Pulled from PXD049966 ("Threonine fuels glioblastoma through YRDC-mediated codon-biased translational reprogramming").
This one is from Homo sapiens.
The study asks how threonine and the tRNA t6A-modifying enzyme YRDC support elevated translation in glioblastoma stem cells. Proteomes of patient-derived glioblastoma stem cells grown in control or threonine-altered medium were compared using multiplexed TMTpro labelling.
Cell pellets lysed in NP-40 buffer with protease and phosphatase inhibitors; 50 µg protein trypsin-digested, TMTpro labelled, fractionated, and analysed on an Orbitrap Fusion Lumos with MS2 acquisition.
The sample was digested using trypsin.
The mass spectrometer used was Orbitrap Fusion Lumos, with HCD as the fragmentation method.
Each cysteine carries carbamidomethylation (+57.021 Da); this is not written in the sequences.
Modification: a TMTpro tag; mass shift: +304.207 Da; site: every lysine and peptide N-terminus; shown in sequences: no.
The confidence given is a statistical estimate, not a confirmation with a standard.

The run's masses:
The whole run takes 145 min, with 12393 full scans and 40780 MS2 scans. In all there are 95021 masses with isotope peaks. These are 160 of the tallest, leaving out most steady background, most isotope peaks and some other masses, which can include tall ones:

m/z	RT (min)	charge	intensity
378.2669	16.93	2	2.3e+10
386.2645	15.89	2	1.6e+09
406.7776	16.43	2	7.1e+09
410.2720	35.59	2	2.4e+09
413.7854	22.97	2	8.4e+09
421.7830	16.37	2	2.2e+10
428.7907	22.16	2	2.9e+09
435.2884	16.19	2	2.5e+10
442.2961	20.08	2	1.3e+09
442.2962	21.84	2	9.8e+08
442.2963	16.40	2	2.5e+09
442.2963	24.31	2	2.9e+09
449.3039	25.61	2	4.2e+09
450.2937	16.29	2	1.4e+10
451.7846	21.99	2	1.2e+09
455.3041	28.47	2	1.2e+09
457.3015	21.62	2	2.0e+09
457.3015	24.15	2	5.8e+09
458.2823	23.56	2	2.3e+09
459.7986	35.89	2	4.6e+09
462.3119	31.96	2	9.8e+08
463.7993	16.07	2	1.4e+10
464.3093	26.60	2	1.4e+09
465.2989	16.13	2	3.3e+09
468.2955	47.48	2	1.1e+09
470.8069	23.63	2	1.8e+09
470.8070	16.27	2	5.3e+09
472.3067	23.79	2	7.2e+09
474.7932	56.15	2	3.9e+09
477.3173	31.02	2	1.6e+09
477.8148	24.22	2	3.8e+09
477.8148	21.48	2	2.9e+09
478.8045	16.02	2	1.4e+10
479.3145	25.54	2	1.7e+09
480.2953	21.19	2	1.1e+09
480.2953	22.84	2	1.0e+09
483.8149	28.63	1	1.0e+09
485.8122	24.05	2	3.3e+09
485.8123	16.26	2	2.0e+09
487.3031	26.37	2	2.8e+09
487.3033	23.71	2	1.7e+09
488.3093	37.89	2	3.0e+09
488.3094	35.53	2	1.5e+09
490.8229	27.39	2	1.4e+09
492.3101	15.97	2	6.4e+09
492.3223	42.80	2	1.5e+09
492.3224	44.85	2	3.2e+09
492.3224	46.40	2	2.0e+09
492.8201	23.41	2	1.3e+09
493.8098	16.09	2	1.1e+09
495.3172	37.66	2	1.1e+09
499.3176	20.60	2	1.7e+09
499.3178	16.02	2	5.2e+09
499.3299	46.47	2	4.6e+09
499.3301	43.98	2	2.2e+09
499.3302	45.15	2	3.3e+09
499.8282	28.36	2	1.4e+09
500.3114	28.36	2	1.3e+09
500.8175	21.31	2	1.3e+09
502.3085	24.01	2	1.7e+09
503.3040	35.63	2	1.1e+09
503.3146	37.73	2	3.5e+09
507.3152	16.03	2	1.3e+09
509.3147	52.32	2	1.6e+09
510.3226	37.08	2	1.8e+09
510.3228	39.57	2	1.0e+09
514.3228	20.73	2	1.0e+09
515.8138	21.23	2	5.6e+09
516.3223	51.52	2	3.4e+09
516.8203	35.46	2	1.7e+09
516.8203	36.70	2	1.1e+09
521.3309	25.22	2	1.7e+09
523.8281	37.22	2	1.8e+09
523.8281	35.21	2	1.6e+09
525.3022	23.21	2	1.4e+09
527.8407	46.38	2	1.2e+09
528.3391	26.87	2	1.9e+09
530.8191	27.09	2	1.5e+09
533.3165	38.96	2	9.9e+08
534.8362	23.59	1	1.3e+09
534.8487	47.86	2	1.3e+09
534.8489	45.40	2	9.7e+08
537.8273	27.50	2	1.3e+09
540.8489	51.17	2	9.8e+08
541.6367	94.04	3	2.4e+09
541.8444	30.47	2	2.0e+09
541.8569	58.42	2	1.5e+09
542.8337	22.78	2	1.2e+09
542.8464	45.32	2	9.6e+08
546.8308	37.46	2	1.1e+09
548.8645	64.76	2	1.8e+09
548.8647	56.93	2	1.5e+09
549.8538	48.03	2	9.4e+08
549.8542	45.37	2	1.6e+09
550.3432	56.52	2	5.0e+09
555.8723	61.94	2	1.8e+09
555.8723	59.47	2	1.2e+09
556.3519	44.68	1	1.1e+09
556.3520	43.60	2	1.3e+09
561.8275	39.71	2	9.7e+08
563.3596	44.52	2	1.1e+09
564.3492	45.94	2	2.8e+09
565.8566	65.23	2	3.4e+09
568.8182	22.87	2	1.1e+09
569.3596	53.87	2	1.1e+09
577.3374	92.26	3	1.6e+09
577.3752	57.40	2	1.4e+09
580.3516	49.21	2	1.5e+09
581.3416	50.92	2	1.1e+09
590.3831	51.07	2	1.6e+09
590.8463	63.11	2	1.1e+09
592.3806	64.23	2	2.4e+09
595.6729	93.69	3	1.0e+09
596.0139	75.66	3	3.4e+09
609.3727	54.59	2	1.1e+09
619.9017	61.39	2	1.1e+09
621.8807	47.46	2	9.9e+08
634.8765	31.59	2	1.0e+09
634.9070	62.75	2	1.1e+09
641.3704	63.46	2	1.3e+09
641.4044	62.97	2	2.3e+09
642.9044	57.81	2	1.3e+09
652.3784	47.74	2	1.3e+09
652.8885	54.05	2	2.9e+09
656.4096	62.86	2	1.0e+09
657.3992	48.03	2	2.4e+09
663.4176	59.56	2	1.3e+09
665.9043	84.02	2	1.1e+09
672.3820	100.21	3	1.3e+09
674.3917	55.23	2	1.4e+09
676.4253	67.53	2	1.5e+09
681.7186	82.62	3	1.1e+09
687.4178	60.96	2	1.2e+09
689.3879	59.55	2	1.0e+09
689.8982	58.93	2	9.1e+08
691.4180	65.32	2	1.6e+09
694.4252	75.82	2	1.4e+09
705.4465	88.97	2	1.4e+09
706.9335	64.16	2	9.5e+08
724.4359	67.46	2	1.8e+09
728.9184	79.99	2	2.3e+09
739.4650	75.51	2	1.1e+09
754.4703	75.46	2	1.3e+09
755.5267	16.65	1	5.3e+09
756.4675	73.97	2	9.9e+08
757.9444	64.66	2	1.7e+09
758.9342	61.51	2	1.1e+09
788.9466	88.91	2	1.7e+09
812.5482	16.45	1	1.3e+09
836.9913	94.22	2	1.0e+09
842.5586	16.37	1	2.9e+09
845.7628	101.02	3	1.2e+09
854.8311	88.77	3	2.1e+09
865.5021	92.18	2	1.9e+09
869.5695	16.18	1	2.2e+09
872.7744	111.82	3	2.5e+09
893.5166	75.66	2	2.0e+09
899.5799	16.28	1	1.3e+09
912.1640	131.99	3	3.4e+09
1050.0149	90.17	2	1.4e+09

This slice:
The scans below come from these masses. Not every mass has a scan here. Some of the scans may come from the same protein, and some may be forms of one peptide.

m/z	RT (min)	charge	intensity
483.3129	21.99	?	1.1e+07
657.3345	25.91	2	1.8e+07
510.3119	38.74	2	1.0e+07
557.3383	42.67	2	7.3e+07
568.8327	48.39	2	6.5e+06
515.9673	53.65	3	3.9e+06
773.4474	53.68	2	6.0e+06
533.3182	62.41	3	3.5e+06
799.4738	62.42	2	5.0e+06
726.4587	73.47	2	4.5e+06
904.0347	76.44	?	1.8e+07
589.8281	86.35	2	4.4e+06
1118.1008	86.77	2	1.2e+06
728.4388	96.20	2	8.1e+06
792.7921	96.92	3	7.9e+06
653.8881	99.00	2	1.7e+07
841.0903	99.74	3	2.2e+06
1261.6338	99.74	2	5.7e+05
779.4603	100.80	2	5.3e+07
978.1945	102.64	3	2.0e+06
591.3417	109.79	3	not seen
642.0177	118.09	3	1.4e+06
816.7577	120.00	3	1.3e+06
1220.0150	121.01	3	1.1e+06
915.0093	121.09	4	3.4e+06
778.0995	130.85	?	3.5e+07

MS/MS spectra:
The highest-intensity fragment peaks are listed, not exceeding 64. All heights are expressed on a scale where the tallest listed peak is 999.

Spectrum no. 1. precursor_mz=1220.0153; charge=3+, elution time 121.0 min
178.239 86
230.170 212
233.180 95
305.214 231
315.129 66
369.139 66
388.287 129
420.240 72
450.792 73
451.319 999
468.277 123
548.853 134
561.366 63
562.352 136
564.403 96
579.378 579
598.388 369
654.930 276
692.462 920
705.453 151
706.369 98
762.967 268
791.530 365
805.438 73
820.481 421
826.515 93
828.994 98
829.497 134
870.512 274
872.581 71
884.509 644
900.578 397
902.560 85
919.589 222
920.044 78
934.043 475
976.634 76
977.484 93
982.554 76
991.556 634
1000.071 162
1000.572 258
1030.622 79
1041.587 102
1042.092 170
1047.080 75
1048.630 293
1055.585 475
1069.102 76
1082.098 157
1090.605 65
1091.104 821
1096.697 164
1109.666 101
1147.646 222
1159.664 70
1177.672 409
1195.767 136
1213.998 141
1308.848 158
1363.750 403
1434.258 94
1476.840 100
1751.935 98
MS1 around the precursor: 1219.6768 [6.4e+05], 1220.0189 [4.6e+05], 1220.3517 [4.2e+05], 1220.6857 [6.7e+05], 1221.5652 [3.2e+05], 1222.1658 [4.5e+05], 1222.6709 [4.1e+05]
Candidate: YKPVVLTDDQVDQALWEEQVLQK at M+1 [0.99]
Assigned peaks: 305.214: cleaved tag, 315.129: internal DQA, 450.792: b2 2+, 451.319: y1, 468.277: b1, 548.853: b4 2+, 561.366: y2-H2O, 562.352: y2-NH3, 579.378: y2, 598.388: b5 2+, 654.930: b6 2+, 692.462: y3, 705.453: b7 2+, 762.967: b8 2+, 791.530: y4, 820.481: b9 2+, 872.581: a2, 884.509: b10 2+, 900.578: b2, 902.560: y5-NH3, 919.589: y5, 934.043: b11 2+, 982.554: b12-H2O 2+, 991.556: b12 2+, 1030.622: y6-H2O, 1047.080: b13-NH3 2+, 1048.630: y6, 1055.585: b13 2+, 1082.098: b14-H2O 2+, 1091.104: b14 2+, 1096.697: b4, 1147.646: b15 2+, 1159.664: y7-H2O, 1177.672: y7, 1195.767: b5, 1213.998: prec-NH3 3+, 1308.848: b6, 1363.750: y8, 1476.840: y9

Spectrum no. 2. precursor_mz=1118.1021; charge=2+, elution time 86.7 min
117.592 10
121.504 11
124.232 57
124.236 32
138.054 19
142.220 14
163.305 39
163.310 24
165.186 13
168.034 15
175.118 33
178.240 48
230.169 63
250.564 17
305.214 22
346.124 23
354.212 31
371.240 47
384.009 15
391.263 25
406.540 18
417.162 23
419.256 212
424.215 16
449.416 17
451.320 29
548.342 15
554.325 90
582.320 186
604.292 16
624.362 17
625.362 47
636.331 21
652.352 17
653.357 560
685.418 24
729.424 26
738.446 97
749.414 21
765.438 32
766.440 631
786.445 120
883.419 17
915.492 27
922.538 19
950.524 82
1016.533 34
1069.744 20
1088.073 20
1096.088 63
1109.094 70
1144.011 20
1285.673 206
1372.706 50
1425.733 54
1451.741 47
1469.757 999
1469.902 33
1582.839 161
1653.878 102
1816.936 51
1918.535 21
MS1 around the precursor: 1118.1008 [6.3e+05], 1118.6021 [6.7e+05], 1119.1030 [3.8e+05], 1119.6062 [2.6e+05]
Candidate: NYALPSPATTEGGSLTPVR [0.99]
Assigned peaks: 175.118: y1, 305.214: cleaved tag, 354.212: y3-NH3, 371.240: y3, 391.263: a1, 419.256: b1, 554.325: a2, 582.320: b2, 625.362: a3, 636.331: b3-NH3, 653.357: b3, 729.424: y7, 738.446: a4, 749.414: b4-NH3, 766.440: b4, 786.445: y8, 915.492: y9, 950.524: b6, 1016.533: y10, 1109.094: prec-H2O 2+, 1285.673: y13, 1372.706: y14, 1451.741: y15-H2O, 1469.757: y15, 1582.839: y16, 1653.878: y17, 1816.936: y18

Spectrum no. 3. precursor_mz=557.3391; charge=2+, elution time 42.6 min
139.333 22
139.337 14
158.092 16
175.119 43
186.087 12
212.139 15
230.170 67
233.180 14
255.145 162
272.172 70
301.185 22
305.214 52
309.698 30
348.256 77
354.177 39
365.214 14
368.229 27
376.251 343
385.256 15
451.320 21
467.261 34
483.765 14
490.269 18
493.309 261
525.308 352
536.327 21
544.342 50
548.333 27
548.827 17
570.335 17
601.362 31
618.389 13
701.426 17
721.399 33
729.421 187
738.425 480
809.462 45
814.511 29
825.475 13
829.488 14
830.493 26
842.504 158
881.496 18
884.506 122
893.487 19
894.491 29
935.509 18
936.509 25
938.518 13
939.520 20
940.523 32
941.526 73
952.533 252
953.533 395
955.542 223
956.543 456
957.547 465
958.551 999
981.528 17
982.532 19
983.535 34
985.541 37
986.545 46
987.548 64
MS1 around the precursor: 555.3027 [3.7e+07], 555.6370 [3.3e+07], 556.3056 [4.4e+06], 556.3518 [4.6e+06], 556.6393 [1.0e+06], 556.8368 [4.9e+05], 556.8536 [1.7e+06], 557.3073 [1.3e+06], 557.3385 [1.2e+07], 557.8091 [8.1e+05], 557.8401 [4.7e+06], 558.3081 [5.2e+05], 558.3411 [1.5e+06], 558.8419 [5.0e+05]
Candidate: APAGQLPR [0.99]
Assigned peaks: 158.092: y1-NH3, 175.119: y1, 255.145: y2-NH3, 272.172: y2, 305.214: cleaved tag, 348.256: a1, 354.177: internal PAGQ, 368.229: y3-NH3, 376.251: b1, 385.256: y3, 467.261: internal PAGQL, 544.342: b3, 548.333: prec-H2O 2+, 548.827: prec-NH3 2+, 570.335: y5, 601.362: b4, 701.426: a5, 721.399: y7-NH3, 729.421: b5, 738.425: y7, 814.511: a6, 825.475: b6-NH3, 842.504: b6

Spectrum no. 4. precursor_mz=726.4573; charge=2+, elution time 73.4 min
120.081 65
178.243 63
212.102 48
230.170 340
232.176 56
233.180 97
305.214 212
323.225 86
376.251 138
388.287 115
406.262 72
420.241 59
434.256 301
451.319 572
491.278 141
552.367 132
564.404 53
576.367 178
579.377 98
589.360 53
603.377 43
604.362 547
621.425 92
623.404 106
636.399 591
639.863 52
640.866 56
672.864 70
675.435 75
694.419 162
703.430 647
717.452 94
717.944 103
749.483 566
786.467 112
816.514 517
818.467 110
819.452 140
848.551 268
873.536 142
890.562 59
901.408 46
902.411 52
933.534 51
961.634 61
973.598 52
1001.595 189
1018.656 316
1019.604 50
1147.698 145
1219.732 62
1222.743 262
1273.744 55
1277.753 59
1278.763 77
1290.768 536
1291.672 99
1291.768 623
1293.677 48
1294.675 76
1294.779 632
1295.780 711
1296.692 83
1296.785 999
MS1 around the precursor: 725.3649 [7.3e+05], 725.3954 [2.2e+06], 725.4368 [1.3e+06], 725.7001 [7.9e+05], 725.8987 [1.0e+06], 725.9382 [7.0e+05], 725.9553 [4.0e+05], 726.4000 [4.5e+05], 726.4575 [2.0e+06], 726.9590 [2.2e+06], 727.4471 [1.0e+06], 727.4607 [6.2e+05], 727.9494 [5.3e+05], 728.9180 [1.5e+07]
Candidate: EGLVLGQK [0.99]
Assigned peaks: 305.214: cleaved tag, 406.262: a1, 434.256: b1, 451.319: y1, 491.278: b2, 576.367: a3, 579.377: y2, 604.362: b3, 636.399: y3, 675.435: a4, 703.430: b4, 717.452: prec-H2O 2+, 717.944: prec-NH3 2+, 749.483: y4, 816.514: b5, 848.551: y5, 873.536: b6, 961.634: y6, 973.598: a7, 1001.595: b7, 1018.656: y7

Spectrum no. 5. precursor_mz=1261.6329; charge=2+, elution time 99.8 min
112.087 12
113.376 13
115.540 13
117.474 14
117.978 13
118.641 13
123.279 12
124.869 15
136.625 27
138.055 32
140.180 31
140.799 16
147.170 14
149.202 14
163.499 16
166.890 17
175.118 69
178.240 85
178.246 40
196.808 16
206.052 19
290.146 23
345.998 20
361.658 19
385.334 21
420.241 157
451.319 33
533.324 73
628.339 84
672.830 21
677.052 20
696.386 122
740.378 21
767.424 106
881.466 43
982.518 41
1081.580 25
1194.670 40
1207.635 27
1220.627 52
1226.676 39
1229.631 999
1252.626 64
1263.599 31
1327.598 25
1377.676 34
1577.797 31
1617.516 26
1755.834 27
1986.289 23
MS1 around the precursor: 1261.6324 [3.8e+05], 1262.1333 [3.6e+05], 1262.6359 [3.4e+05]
Candidate: DLYANTVLSGGSTM[Oxidation]YPGIADR at M+1 [0.99]
Assigned peaks: 112.087: imm(R-NH3), 175.118: y1, 290.146: y2, 420.241: b1, 533.324: b2, 628.339: y6, 696.386: b3, 767.424: b4, 881.466: b5, 982.518: b6, 1081.580: b7, 1194.670: b8, 1252.626: prec-NH3 2+, 1263.599: y13-CH4SO, 1327.598: y13

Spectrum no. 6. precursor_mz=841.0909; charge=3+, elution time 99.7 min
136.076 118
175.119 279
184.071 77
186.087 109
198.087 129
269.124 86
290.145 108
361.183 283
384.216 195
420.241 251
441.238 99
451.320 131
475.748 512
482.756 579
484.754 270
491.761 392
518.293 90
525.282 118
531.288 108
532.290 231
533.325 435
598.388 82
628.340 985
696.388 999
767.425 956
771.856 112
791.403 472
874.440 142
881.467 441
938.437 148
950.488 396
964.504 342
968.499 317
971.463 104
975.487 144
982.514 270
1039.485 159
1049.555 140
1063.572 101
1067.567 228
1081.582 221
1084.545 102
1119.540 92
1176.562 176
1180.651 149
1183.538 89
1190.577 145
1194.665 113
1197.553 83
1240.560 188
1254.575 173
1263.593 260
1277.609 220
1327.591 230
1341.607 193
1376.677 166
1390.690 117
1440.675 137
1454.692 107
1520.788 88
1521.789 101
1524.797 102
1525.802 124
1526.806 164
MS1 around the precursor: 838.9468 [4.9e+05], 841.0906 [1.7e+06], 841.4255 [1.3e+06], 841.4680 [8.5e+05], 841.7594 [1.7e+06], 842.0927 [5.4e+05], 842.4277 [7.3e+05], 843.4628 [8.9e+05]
Candidate: DLYANTVLSGGSTM[Oxidation]YPGIADR [0.99]
Assigned peaks: 136.076: imm(Y), 175.119: y1, 186.087: internal AN, 290.145: y2, 361.183: y3, 420.241: b1, 531.288: y5, 533.325: b2, 628.340: y6, 696.388: b3, 767.425: b4, 791.403: y7, 874.440: y8-CH4SO, 881.467: b5, 938.437: y8, 964.504: b6-H2O, 975.487: y9-CH4SO, 982.514: b6, 1039.485: y9, 1063.572: b7-H2O, 1081.582: b7, 1119.540: y11-CH4SO, 1176.562: y12-CH4SO, 1183.538: y11, 1194.665: b8, 1240.560: y12, 1263.593: y13-CH4SO, 1327.591: y13, 1376.677: y14-CH4SO, 1440.675: y14

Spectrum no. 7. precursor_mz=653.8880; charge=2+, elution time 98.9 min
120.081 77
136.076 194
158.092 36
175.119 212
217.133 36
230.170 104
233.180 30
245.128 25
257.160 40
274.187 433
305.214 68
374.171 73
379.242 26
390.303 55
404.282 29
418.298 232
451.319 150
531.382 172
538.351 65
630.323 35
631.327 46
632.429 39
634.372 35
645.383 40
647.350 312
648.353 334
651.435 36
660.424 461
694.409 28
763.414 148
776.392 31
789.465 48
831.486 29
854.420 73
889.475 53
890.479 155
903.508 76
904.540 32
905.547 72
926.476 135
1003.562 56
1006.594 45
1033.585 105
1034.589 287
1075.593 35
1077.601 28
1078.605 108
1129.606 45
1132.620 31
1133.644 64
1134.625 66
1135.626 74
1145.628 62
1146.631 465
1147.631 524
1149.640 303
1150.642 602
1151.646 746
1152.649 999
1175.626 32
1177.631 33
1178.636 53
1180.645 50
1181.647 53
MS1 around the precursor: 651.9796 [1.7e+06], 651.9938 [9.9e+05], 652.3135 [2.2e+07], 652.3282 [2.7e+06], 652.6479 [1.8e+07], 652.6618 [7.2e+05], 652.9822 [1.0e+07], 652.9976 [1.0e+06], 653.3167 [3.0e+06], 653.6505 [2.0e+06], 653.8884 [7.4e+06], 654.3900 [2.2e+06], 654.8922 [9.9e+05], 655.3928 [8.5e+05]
Candidate: LLEPFEVR [0.99]
Assigned peaks: 120.081: imm(F), 158.092: y1-NH3, 175.119: y1, 257.160: y2-NH3, 274.187: y2, 305.214: cleaved tag, 374.171: internal EPF, 390.303: a1, 418.298: b1, 531.382: b2, 630.323: y5-NH3, 632.429: a3, 647.350: y5, 660.424: b3, 776.392: y6, 889.475: y7, 904.540: b5, 1033.585: b6

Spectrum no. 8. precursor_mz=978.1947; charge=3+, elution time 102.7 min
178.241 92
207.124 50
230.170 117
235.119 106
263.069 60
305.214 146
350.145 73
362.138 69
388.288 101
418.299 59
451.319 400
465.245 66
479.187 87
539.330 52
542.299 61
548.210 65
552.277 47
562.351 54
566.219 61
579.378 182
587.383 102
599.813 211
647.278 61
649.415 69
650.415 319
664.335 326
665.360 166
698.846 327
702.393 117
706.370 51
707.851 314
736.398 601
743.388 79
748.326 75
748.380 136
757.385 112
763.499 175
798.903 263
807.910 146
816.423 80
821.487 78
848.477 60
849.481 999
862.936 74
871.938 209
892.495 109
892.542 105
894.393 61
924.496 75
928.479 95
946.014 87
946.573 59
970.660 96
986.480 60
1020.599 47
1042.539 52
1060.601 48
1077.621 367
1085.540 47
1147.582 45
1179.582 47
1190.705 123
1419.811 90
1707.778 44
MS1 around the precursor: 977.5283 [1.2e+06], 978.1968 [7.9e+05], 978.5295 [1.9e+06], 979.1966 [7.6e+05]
Candidate: CSLALPHDESVTQLGQELAQK [0.99]
Assigned peaks: 207.124: internal PH-CO, 235.119: internal PH, 305.214: cleaved tag, 350.145: internal PHD, 451.319: y1, 465.245: b1, 479.187: internal PHDE, 542.299: b7 2+, 552.277: b2, 562.351: y2-NH3, 566.219: internal PHDES, 579.378: y2, 599.813: b8 2+, 650.415: y3, 664.335: b9 2+, 665.360: b3, 698.846: b10-H2O 2+, 707.851: b10 2+, 736.398: b4, 748.380: b11-H2O 2+, 757.385: b11 2+, 763.499: y4, 798.903: b12-H2O 2+, 807.910: b12 2+, 821.487: a5, 849.481: b5, 862.936: b13-H2O 2+, 871.938: b13 2+, 892.542: y5, 928.479: b14 2+, 1020.599: y6, 1060.601: y7-NH3, 1077.621: y7, 1085.540: b17 2+, 1190.705: y8, 1419.811: y10

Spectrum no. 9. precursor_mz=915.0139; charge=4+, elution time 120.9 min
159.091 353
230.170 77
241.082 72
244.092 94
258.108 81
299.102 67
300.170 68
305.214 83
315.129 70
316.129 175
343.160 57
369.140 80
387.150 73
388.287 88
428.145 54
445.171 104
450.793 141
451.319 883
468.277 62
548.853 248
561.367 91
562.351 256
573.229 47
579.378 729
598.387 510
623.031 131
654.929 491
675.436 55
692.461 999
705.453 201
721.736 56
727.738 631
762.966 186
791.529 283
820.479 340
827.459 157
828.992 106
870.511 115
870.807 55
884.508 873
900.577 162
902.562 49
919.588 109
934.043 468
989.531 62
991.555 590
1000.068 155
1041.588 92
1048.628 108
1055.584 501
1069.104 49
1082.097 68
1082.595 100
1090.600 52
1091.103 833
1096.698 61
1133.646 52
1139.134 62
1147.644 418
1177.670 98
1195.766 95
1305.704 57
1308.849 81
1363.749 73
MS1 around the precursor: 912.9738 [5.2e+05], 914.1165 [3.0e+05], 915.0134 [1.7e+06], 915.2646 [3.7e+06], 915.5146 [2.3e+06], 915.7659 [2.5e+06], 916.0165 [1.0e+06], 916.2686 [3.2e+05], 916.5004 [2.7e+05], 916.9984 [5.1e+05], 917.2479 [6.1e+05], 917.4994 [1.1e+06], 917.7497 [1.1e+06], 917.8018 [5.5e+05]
Candidate: YKPVVLTDDQVDQALWEEQVLQK [0.99]
Assigned peaks: 159.091: imm(W), 244.092: internal DQ, 258.108: internal EQ, 300.170: internal LW, 305.214: cleaved tag, 315.129: internal DQA, 316.129: internal WE, 343.160: internal DQV, 369.140: internal EEQ-H2O, 387.150: internal EEQ, 445.171: internal WEE, 450.793: b2 2+, 451.319: y1, 468.277: b1, 548.853: b4 2+, 561.367: y2-H2O, 562.351: y2-NH3, 573.229: internal WEEQ, 579.378: y2, 598.387: b5 2+, 654.929: b6 2+, 675.436: y3-NH3, 692.461: y3, 705.453: b7 2+, 762.966: b8 2+, 791.529: y4, 820.479: b9 2+, 884.508: b10 2+, 900.577: b2, 902.562: y5-NH3, 919.588: y5, 934.043: b11 2+, 991.555: b12 2+, 1048.628: y6, 1055.584: b13 2+, 1082.097: b14-H2O 2+, 1082.595: b14-NH3 2+, 1091.103: b14 2+, 1096.698: b4, 1139.134: b15-NH3 2+, 1147.644: b15 2+, 1177.670: y7, 1195.766: b5, 1308.849: b6, 1363.749: y8

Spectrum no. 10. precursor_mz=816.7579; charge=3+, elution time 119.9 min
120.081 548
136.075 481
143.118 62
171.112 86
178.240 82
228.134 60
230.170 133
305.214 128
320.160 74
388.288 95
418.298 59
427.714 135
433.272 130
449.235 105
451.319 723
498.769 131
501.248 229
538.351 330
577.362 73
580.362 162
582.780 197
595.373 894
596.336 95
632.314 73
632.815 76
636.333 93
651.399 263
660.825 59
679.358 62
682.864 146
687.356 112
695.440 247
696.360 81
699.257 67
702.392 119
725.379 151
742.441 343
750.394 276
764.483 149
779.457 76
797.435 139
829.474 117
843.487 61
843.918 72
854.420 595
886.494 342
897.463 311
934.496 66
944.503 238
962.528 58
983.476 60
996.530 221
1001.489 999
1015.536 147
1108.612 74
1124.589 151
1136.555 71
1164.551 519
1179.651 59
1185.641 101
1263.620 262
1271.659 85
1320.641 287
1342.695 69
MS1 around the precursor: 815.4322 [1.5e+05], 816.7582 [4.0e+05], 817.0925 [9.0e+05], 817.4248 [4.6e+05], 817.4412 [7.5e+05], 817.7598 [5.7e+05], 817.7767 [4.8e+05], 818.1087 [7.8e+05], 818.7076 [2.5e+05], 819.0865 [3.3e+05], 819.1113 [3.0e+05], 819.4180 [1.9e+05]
Candidate: QYEEFYVGLEGSFGSK [0.99]
Assigned peaks: 120.081: imm(F), 136.075: imm(Y), 143.118: internal GL-CO, 171.112: internal GL, 305.214: cleaved tag, 320.160: internal YVG, 433.272: b1, 451.319: y1, 538.351: y2, 577.362: y3-H2O, 595.373: y3, 596.336: b2, 725.379: b3, 742.441: y4, 829.474: y5, 854.420: b4, 886.494: y6, 983.476: b5-H2O, 1001.489: b5, 1015.536: y7, 1136.555: a6, 1164.551: b6, 1185.641: y9, 1263.620: b7, 1320.641: b8
Probable second peptide in the scan: STGEAFVQFASQEIAEK, 3+, precursor 817.44. Ions: 580.362: y2, 651.399: y3, 679.358: b4, 750.394: b5, 764.483: y4, 897.463: b6, 996.530: b7, 1108.612: y7, 1124.589: b8, 1179.651: y8, 1271.659: b9, 1342.695: b10

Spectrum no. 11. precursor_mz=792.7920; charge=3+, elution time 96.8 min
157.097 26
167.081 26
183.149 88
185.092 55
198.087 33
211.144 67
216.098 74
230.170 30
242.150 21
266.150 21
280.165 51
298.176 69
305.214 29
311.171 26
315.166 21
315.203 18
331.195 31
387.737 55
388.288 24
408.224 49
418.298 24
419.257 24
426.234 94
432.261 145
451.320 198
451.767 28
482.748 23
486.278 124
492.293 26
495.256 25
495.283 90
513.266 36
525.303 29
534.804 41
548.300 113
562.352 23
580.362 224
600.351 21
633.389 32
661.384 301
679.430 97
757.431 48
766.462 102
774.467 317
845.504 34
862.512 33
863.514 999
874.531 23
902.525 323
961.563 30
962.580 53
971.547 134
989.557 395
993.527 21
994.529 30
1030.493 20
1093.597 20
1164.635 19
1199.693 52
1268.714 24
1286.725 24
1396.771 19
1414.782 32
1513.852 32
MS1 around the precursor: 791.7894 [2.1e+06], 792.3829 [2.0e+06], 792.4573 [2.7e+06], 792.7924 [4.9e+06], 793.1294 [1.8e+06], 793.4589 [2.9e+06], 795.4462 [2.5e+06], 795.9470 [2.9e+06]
Candidate: NEIIQSPISQVPSVEK [0.99]
Assigned peaks: 157.097: internal SP-CO, 167.081: internal SP-H2O, 183.149: internal PI-CO, 185.092: internal SP, 198.087: internal QS-H2O, 211.144: internal PI, 216.098: internal QS, 242.150: internal IQ, 280.165: internal SPI-H2O, 298.176: internal SPI, 305.214: cleaved tag, 315.166: internal SQV, 419.257: b1, 426.234: internal IQSP, 432.261: y5 2+, 451.320: y1, 525.303: internal PISQV, 548.300: b2, 562.352: y2-H2O, 580.362: y2, 633.389: a3, 661.384: b3, 679.430: y3, 766.462: y4, 774.467: b4, 845.504: y5-H2O, 863.514: y5, 874.531: a5, 902.525: b5, 961.563: a6, 962.580: y6, 971.547: b6-H2O, 989.557: b6, 1199.693: b8, 1268.714: b9-H2O, 1286.725: b9, 1396.771: b10-H2O, 1414.782: b10, 1513.852: b11

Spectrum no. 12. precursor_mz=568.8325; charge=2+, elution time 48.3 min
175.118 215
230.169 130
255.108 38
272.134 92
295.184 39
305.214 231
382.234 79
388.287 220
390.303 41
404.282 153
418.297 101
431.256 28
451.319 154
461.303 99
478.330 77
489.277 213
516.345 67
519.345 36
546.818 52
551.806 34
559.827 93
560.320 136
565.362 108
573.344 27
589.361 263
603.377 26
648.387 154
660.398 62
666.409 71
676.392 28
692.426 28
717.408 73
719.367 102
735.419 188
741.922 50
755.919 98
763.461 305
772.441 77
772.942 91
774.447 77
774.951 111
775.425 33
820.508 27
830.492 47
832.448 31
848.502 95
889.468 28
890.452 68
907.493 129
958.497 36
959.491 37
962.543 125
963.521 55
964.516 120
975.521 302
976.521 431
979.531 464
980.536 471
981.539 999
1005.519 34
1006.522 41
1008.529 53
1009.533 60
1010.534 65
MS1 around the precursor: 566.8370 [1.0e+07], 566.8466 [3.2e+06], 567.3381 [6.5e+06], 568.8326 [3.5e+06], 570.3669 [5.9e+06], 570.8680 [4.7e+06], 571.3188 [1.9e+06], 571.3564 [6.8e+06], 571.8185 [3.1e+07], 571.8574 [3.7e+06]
Candidate: LTESINR [0.99]
Assigned peaks: 175.118: y1, 272.134: y2-NH3, 305.214: cleaved tag, 390.303: a1, 418.297: b1, 489.277: y4, 519.345: b2, 559.827: prec-H2O 2+, 560.320: prec-NH3 2+, 648.387: b3, 717.408: b4-H2O, 719.367: y6, 735.419: b4, 820.508: a5, 830.492: b5-H2O, 848.502: b5, 962.543: b6

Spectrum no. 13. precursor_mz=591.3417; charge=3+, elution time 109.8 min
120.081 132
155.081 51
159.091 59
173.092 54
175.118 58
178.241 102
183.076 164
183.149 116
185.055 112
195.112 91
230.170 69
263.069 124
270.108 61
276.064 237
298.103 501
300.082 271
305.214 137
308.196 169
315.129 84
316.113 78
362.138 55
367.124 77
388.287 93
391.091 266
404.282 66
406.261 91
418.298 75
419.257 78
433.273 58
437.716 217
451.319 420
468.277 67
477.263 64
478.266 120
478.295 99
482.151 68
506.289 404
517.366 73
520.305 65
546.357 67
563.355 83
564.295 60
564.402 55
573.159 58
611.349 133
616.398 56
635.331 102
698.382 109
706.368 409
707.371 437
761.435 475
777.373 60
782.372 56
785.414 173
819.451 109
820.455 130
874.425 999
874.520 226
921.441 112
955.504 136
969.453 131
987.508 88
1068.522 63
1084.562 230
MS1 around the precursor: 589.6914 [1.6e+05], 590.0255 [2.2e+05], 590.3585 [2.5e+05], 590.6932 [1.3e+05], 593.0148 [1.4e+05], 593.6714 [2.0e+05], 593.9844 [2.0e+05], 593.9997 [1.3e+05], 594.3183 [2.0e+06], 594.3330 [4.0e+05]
Candidate: LVEDILSSCK [0.99]
Assigned peaks: 305.214: cleaved tag, 418.298: b1, 451.319: y1, 506.289: y6 2+, 517.366: b2, 611.349: y2, 698.382: y3, 761.435: b4, 785.414: y4, 874.520: b5

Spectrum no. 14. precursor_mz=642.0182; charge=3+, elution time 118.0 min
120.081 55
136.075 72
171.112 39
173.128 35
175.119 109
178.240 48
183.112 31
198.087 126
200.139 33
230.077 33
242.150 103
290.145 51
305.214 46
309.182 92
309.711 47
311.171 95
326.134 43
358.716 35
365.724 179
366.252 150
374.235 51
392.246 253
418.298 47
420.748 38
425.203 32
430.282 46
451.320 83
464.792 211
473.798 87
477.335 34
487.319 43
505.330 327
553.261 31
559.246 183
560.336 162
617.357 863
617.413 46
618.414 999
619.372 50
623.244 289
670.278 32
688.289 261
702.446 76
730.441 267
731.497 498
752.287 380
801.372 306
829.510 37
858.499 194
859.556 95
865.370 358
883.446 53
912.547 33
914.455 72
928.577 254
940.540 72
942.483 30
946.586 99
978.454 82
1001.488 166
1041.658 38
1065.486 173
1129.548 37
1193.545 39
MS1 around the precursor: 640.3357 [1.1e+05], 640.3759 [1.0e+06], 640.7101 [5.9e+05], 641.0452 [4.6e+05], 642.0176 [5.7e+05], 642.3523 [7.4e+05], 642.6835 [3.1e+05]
Candidate: SILLQSLIEGM[Oxidation]EDR [0.99]
Assigned peaks: 175.119: y1, 242.150: internal LQ, 290.145: y2, 305.214: cleaved tag, 392.246: b1, 477.335: a2, 487.319: b2-H2O, 505.330: b2, 559.246: y5-CH4SO, 618.414: b3, 623.244: y5, 688.289: y6-CH4SO, 731.497: b4, 752.287: y6, 801.372: y7-CH4SO, 859.556: b5, 865.370: y7, 914.455: y8-CH4SO, 928.577: b6-H2O, 946.586: b6, 978.454: y8, 1001.488: y9-CH4SO, 1041.658: b7-H2O, 1065.486: y9, 1129.548: y10-CH4SO, 1193.545: y10

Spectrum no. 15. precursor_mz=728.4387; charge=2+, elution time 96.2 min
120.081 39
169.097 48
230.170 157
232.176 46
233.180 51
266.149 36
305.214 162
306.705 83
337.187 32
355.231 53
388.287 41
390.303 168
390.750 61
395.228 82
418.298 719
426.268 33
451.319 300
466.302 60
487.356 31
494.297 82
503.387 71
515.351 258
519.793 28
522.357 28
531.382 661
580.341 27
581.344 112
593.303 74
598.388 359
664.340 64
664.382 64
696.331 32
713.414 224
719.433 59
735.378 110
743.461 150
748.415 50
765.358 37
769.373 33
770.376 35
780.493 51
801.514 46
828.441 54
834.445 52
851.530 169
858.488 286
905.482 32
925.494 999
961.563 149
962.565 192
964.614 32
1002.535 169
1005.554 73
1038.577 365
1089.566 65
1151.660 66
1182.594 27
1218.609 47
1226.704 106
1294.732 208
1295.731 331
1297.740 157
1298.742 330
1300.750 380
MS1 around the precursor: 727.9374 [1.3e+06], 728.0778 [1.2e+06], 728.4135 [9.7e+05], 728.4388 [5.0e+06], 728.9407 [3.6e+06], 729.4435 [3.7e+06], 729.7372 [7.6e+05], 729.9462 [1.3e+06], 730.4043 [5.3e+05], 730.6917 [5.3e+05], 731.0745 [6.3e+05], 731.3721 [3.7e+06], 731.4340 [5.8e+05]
Candidate: LLPDDFK [0.75] or LIPDDFK [0.25]
Assigned peaks, taking the likeliest candidate: 120.081: imm(F), 305.214: cleaved tag, 390.303: a1, 418.298: b1, 451.319: y1, 503.387: a2, 519.793: y6 2+, 531.382: b2, 598.388: y2, 713.414: y3, 719.433: prec-H2O 2+, 743.461: b4, 828.441: y4, 858.488: b5, 925.494: y5, 1005.554: b6, 1038.577: y6

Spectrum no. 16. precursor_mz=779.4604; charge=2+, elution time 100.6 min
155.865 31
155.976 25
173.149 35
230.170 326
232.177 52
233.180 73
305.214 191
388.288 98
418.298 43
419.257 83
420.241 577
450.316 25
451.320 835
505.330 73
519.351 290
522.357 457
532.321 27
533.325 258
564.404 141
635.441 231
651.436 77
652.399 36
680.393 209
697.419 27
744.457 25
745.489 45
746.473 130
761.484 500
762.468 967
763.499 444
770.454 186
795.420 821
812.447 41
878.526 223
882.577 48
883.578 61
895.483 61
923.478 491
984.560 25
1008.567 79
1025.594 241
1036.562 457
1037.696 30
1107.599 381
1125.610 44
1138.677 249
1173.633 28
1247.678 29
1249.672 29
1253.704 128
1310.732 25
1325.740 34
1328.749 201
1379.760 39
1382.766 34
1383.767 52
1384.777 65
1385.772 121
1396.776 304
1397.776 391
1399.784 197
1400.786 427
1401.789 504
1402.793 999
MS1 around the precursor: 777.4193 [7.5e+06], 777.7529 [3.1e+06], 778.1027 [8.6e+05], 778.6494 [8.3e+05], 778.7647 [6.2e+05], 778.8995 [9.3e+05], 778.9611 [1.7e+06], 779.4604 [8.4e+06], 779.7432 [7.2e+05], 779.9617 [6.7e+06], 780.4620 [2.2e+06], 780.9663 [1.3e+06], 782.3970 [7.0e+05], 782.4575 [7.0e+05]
Candidate: DIFDQLAK [0.99]
Assigned peaks: 305.214: cleaved tag, 420.241: b1, 451.320: y1, 505.330: a2, 522.357: y2, 533.325: b2, 635.441: y3, 652.399: a3, 680.393: b3, 745.489: y4-H2O, 746.473: y4-NH3, 763.499: y4, 770.454: prec-H2O 2+, 795.420: b4, 878.526: y5, 895.483: a5, 923.478: b5, 1008.567: y6-NH3, 1025.594: y6, 1036.562: b6, 1107.599: b7, 1138.677: y7

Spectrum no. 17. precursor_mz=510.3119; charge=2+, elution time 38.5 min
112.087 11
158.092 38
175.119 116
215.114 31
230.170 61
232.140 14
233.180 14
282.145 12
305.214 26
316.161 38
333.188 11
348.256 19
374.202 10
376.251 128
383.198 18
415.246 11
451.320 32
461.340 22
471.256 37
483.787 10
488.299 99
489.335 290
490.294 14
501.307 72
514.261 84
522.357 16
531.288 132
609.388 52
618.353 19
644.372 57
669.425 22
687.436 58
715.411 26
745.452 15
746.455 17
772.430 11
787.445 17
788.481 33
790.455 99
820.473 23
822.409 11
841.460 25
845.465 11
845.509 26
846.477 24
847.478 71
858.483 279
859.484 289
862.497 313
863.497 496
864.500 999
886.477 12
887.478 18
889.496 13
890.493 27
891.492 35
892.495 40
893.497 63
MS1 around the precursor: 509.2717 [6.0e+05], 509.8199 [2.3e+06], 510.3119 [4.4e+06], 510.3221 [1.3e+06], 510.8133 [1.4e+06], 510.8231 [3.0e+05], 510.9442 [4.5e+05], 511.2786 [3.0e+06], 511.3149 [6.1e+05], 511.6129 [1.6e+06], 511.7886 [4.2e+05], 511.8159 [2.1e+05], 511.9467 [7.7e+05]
Candidate: AIPTTGR [0.95] or ALPTTGR [0.05]
Assigned peaks, taking the likeliest candidate: 112.087: imm(R-NH3), 158.092: y1-NH3, 175.119: y1, 215.114: y2-NH3, 232.140: y2, 305.214: cleaved tag, 316.161: y3-NH3, 333.188: y3, 348.256: a1, 376.251: b1, 461.340: a2, 489.335: b2, 501.307: prec-H2O 2+, 514.261: y5-NH3, 531.288: y5, 644.372: y6, 669.425: b4-H2O, 687.436: b4, 788.481: b5, 845.509: b6

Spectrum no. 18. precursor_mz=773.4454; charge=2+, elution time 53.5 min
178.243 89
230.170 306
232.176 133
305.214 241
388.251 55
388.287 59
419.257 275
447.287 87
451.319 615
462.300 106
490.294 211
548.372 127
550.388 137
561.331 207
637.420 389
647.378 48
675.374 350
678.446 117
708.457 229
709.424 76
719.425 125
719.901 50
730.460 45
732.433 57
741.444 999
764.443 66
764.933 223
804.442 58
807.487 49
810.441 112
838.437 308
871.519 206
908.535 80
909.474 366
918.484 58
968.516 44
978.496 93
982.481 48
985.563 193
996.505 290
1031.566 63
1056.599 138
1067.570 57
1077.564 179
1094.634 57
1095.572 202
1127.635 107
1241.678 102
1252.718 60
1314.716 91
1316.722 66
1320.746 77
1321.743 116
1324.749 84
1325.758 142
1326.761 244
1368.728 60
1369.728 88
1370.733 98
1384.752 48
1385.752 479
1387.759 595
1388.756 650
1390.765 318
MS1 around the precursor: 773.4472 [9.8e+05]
Candidate: NAANYASVK [0.99]
Assigned peaks: 305.214: cleaved tag, 419.257: b1, 451.319: y1, 462.300: a2, 490.294: b2, 550.388: y2, 561.331: b3, 637.420: y3, 647.378: a4, 675.374: b4, 708.457: y4, 764.443: prec-H2O 2+, 764.933: prec-NH3 2+, 810.441: a5, 838.437: b5, 871.519: y5, 909.474: b6, 968.516: a7, 978.496: b7-H2O, 985.563: y6, 996.505: b7, 1056.599: y7, 1077.564: b8-H2O, 1095.572: b8, 1127.635: y8

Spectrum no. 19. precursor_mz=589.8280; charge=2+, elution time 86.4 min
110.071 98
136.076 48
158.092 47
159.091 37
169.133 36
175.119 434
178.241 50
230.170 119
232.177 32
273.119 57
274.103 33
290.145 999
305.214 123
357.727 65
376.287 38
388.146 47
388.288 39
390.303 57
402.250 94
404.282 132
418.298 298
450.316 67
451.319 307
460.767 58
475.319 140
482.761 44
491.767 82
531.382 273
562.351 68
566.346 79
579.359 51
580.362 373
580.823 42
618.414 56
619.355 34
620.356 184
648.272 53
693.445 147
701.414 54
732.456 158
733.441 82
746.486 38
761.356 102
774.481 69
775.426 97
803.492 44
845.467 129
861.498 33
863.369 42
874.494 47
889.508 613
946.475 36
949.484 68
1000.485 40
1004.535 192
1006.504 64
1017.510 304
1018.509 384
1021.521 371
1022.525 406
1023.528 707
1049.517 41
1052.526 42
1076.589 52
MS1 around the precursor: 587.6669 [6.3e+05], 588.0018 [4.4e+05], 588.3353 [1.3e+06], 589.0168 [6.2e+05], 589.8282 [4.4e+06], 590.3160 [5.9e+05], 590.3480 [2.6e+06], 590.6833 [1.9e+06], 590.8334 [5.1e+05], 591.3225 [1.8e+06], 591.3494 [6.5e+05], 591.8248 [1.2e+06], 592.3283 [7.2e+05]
Candidate: LLGWDDR [0.95]
Assigned peaks: 158.092: y1-NH3, 159.091: imm(W), 175.119: y1, 273.119: y2-NH3, 290.145: y2, 305.214: cleaved tag, 388.146: y3-NH3, 390.303: a1, 418.298: b1, 531.382: b2, 580.823: prec-H2O 2+, 648.272: y5, 746.486: a4, 761.356: y6, 774.481: b4, 889.508: b5, 1004.535: b6

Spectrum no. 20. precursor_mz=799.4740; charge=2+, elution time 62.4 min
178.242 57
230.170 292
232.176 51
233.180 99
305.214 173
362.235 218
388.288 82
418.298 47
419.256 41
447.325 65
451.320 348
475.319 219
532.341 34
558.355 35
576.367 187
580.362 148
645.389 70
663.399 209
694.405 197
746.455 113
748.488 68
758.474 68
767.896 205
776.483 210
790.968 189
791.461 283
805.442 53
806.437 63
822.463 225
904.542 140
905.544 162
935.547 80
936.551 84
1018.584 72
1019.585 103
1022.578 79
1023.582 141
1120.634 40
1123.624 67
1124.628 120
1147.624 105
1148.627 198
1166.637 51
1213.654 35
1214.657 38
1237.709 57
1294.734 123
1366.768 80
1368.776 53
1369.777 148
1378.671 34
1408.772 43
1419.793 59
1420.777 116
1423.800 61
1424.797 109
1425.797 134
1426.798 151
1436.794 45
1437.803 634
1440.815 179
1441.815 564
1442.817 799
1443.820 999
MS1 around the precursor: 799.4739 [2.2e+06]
Candidate: GLTSIQNEK [0.99]
Assigned peaks: 305.214: cleaved tag, 362.235: b1, 447.325: a2, 451.320: y1, 475.319: b2, 558.355: b3-H2O, 576.367: b3, 580.362: y2, 645.389: b4-H2O, 663.399: b4, 694.405: y3, 748.488: a5, 758.474: b5-H2O, 776.483: b5, 805.442: y4-NH3, 822.463: y4, 904.542: b6, 905.544: b6 13C, 935.547: y5, 936.551: y5 13C, 1018.584: b7, 1022.578: y6, 1123.624: y7, 1147.624: b8

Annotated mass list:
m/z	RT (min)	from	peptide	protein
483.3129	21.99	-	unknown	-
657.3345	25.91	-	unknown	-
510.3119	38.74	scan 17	AIPTTGR	MCM3 (or a close relative)
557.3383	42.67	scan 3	APAGQLPR	MCM3
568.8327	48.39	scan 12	LTESINR	MCM3
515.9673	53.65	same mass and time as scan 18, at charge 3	NAANYASVK	ABHD14B
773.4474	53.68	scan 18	NAANYASVK	ABHD14B
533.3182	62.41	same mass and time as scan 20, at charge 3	GLTSIQNEK	ZFYVE16
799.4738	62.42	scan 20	GLTSIQNEK	ZFYVE16
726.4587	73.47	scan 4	EGLVLGQK	ZFYVE16
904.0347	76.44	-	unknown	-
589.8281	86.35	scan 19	LLGWDDR	THEM6
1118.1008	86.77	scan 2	NYALPSPATTEGGSLTPVR	RPTOR
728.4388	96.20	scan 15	LLPDDFK (I or L uncertain)	ZFYVE16 (or a close relative)
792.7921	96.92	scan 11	NEIIQSPISQVPSVEK	ZFYVE16
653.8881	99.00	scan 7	LLEPFEVR	THEM6
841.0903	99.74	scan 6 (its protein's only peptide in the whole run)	DLYANTVLSGGSTM[Oxidation]YPGIADR	ACTBL2 (rests on one peptide)
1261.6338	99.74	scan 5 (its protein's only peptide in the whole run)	DLYANTVLSGGSTM[Oxidation]YPGIADR at M+1	ACTBL2 (rests on one peptide)
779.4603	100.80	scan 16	DIFDQLAK	MCM3
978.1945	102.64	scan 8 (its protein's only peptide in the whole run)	CSLALPHDESVTQLGQELAQK	ZC3H7B (rests on one peptide)
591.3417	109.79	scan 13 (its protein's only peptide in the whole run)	LVEDILSSCK	MELK (rests on one peptide)
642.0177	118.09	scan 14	SILLQSLIEGM[Oxidation]EDR	ZFYVE16
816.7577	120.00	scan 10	QYEEFYVGLEGSFGSK	MCM3
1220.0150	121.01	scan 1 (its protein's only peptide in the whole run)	YKPVVLTDDQVDQALWEEQVLQK at M+1	TIMM29 (rests on one peptide)
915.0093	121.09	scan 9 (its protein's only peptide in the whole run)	YKPVVLTDDQVDQALWEEQVLQK	TIMM29 (rests on one peptide)
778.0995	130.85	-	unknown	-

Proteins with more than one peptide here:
- Scans 3, 10, 12, 16 and 17: 5 peptides of DNA replication licensing factor MCM3 (MCM3, P25205). These scans cover residues 94-109, 208-215, 294-301, 365-371 and 768-774 of its 808 residues. 1 of the peptides could also come from a close relative.
- Scans 4, 11, 14, 15 and 20: 5 peptides of Zinc finger FYVE domain-containing protein 16 (ZFYVE16, Q7Z3T8). These scans cover residues 87-95, 149-155, 441-454, 733-740 and 934-949 of its 1539 residues. 1 of the peptides could also come from a close relative.
- Scans 7 and 19: 2 peptides of Protein THEM6 (THEM6, Q8WUY1). These scans cover residues 113-120 and 123-129 of its 208 residues.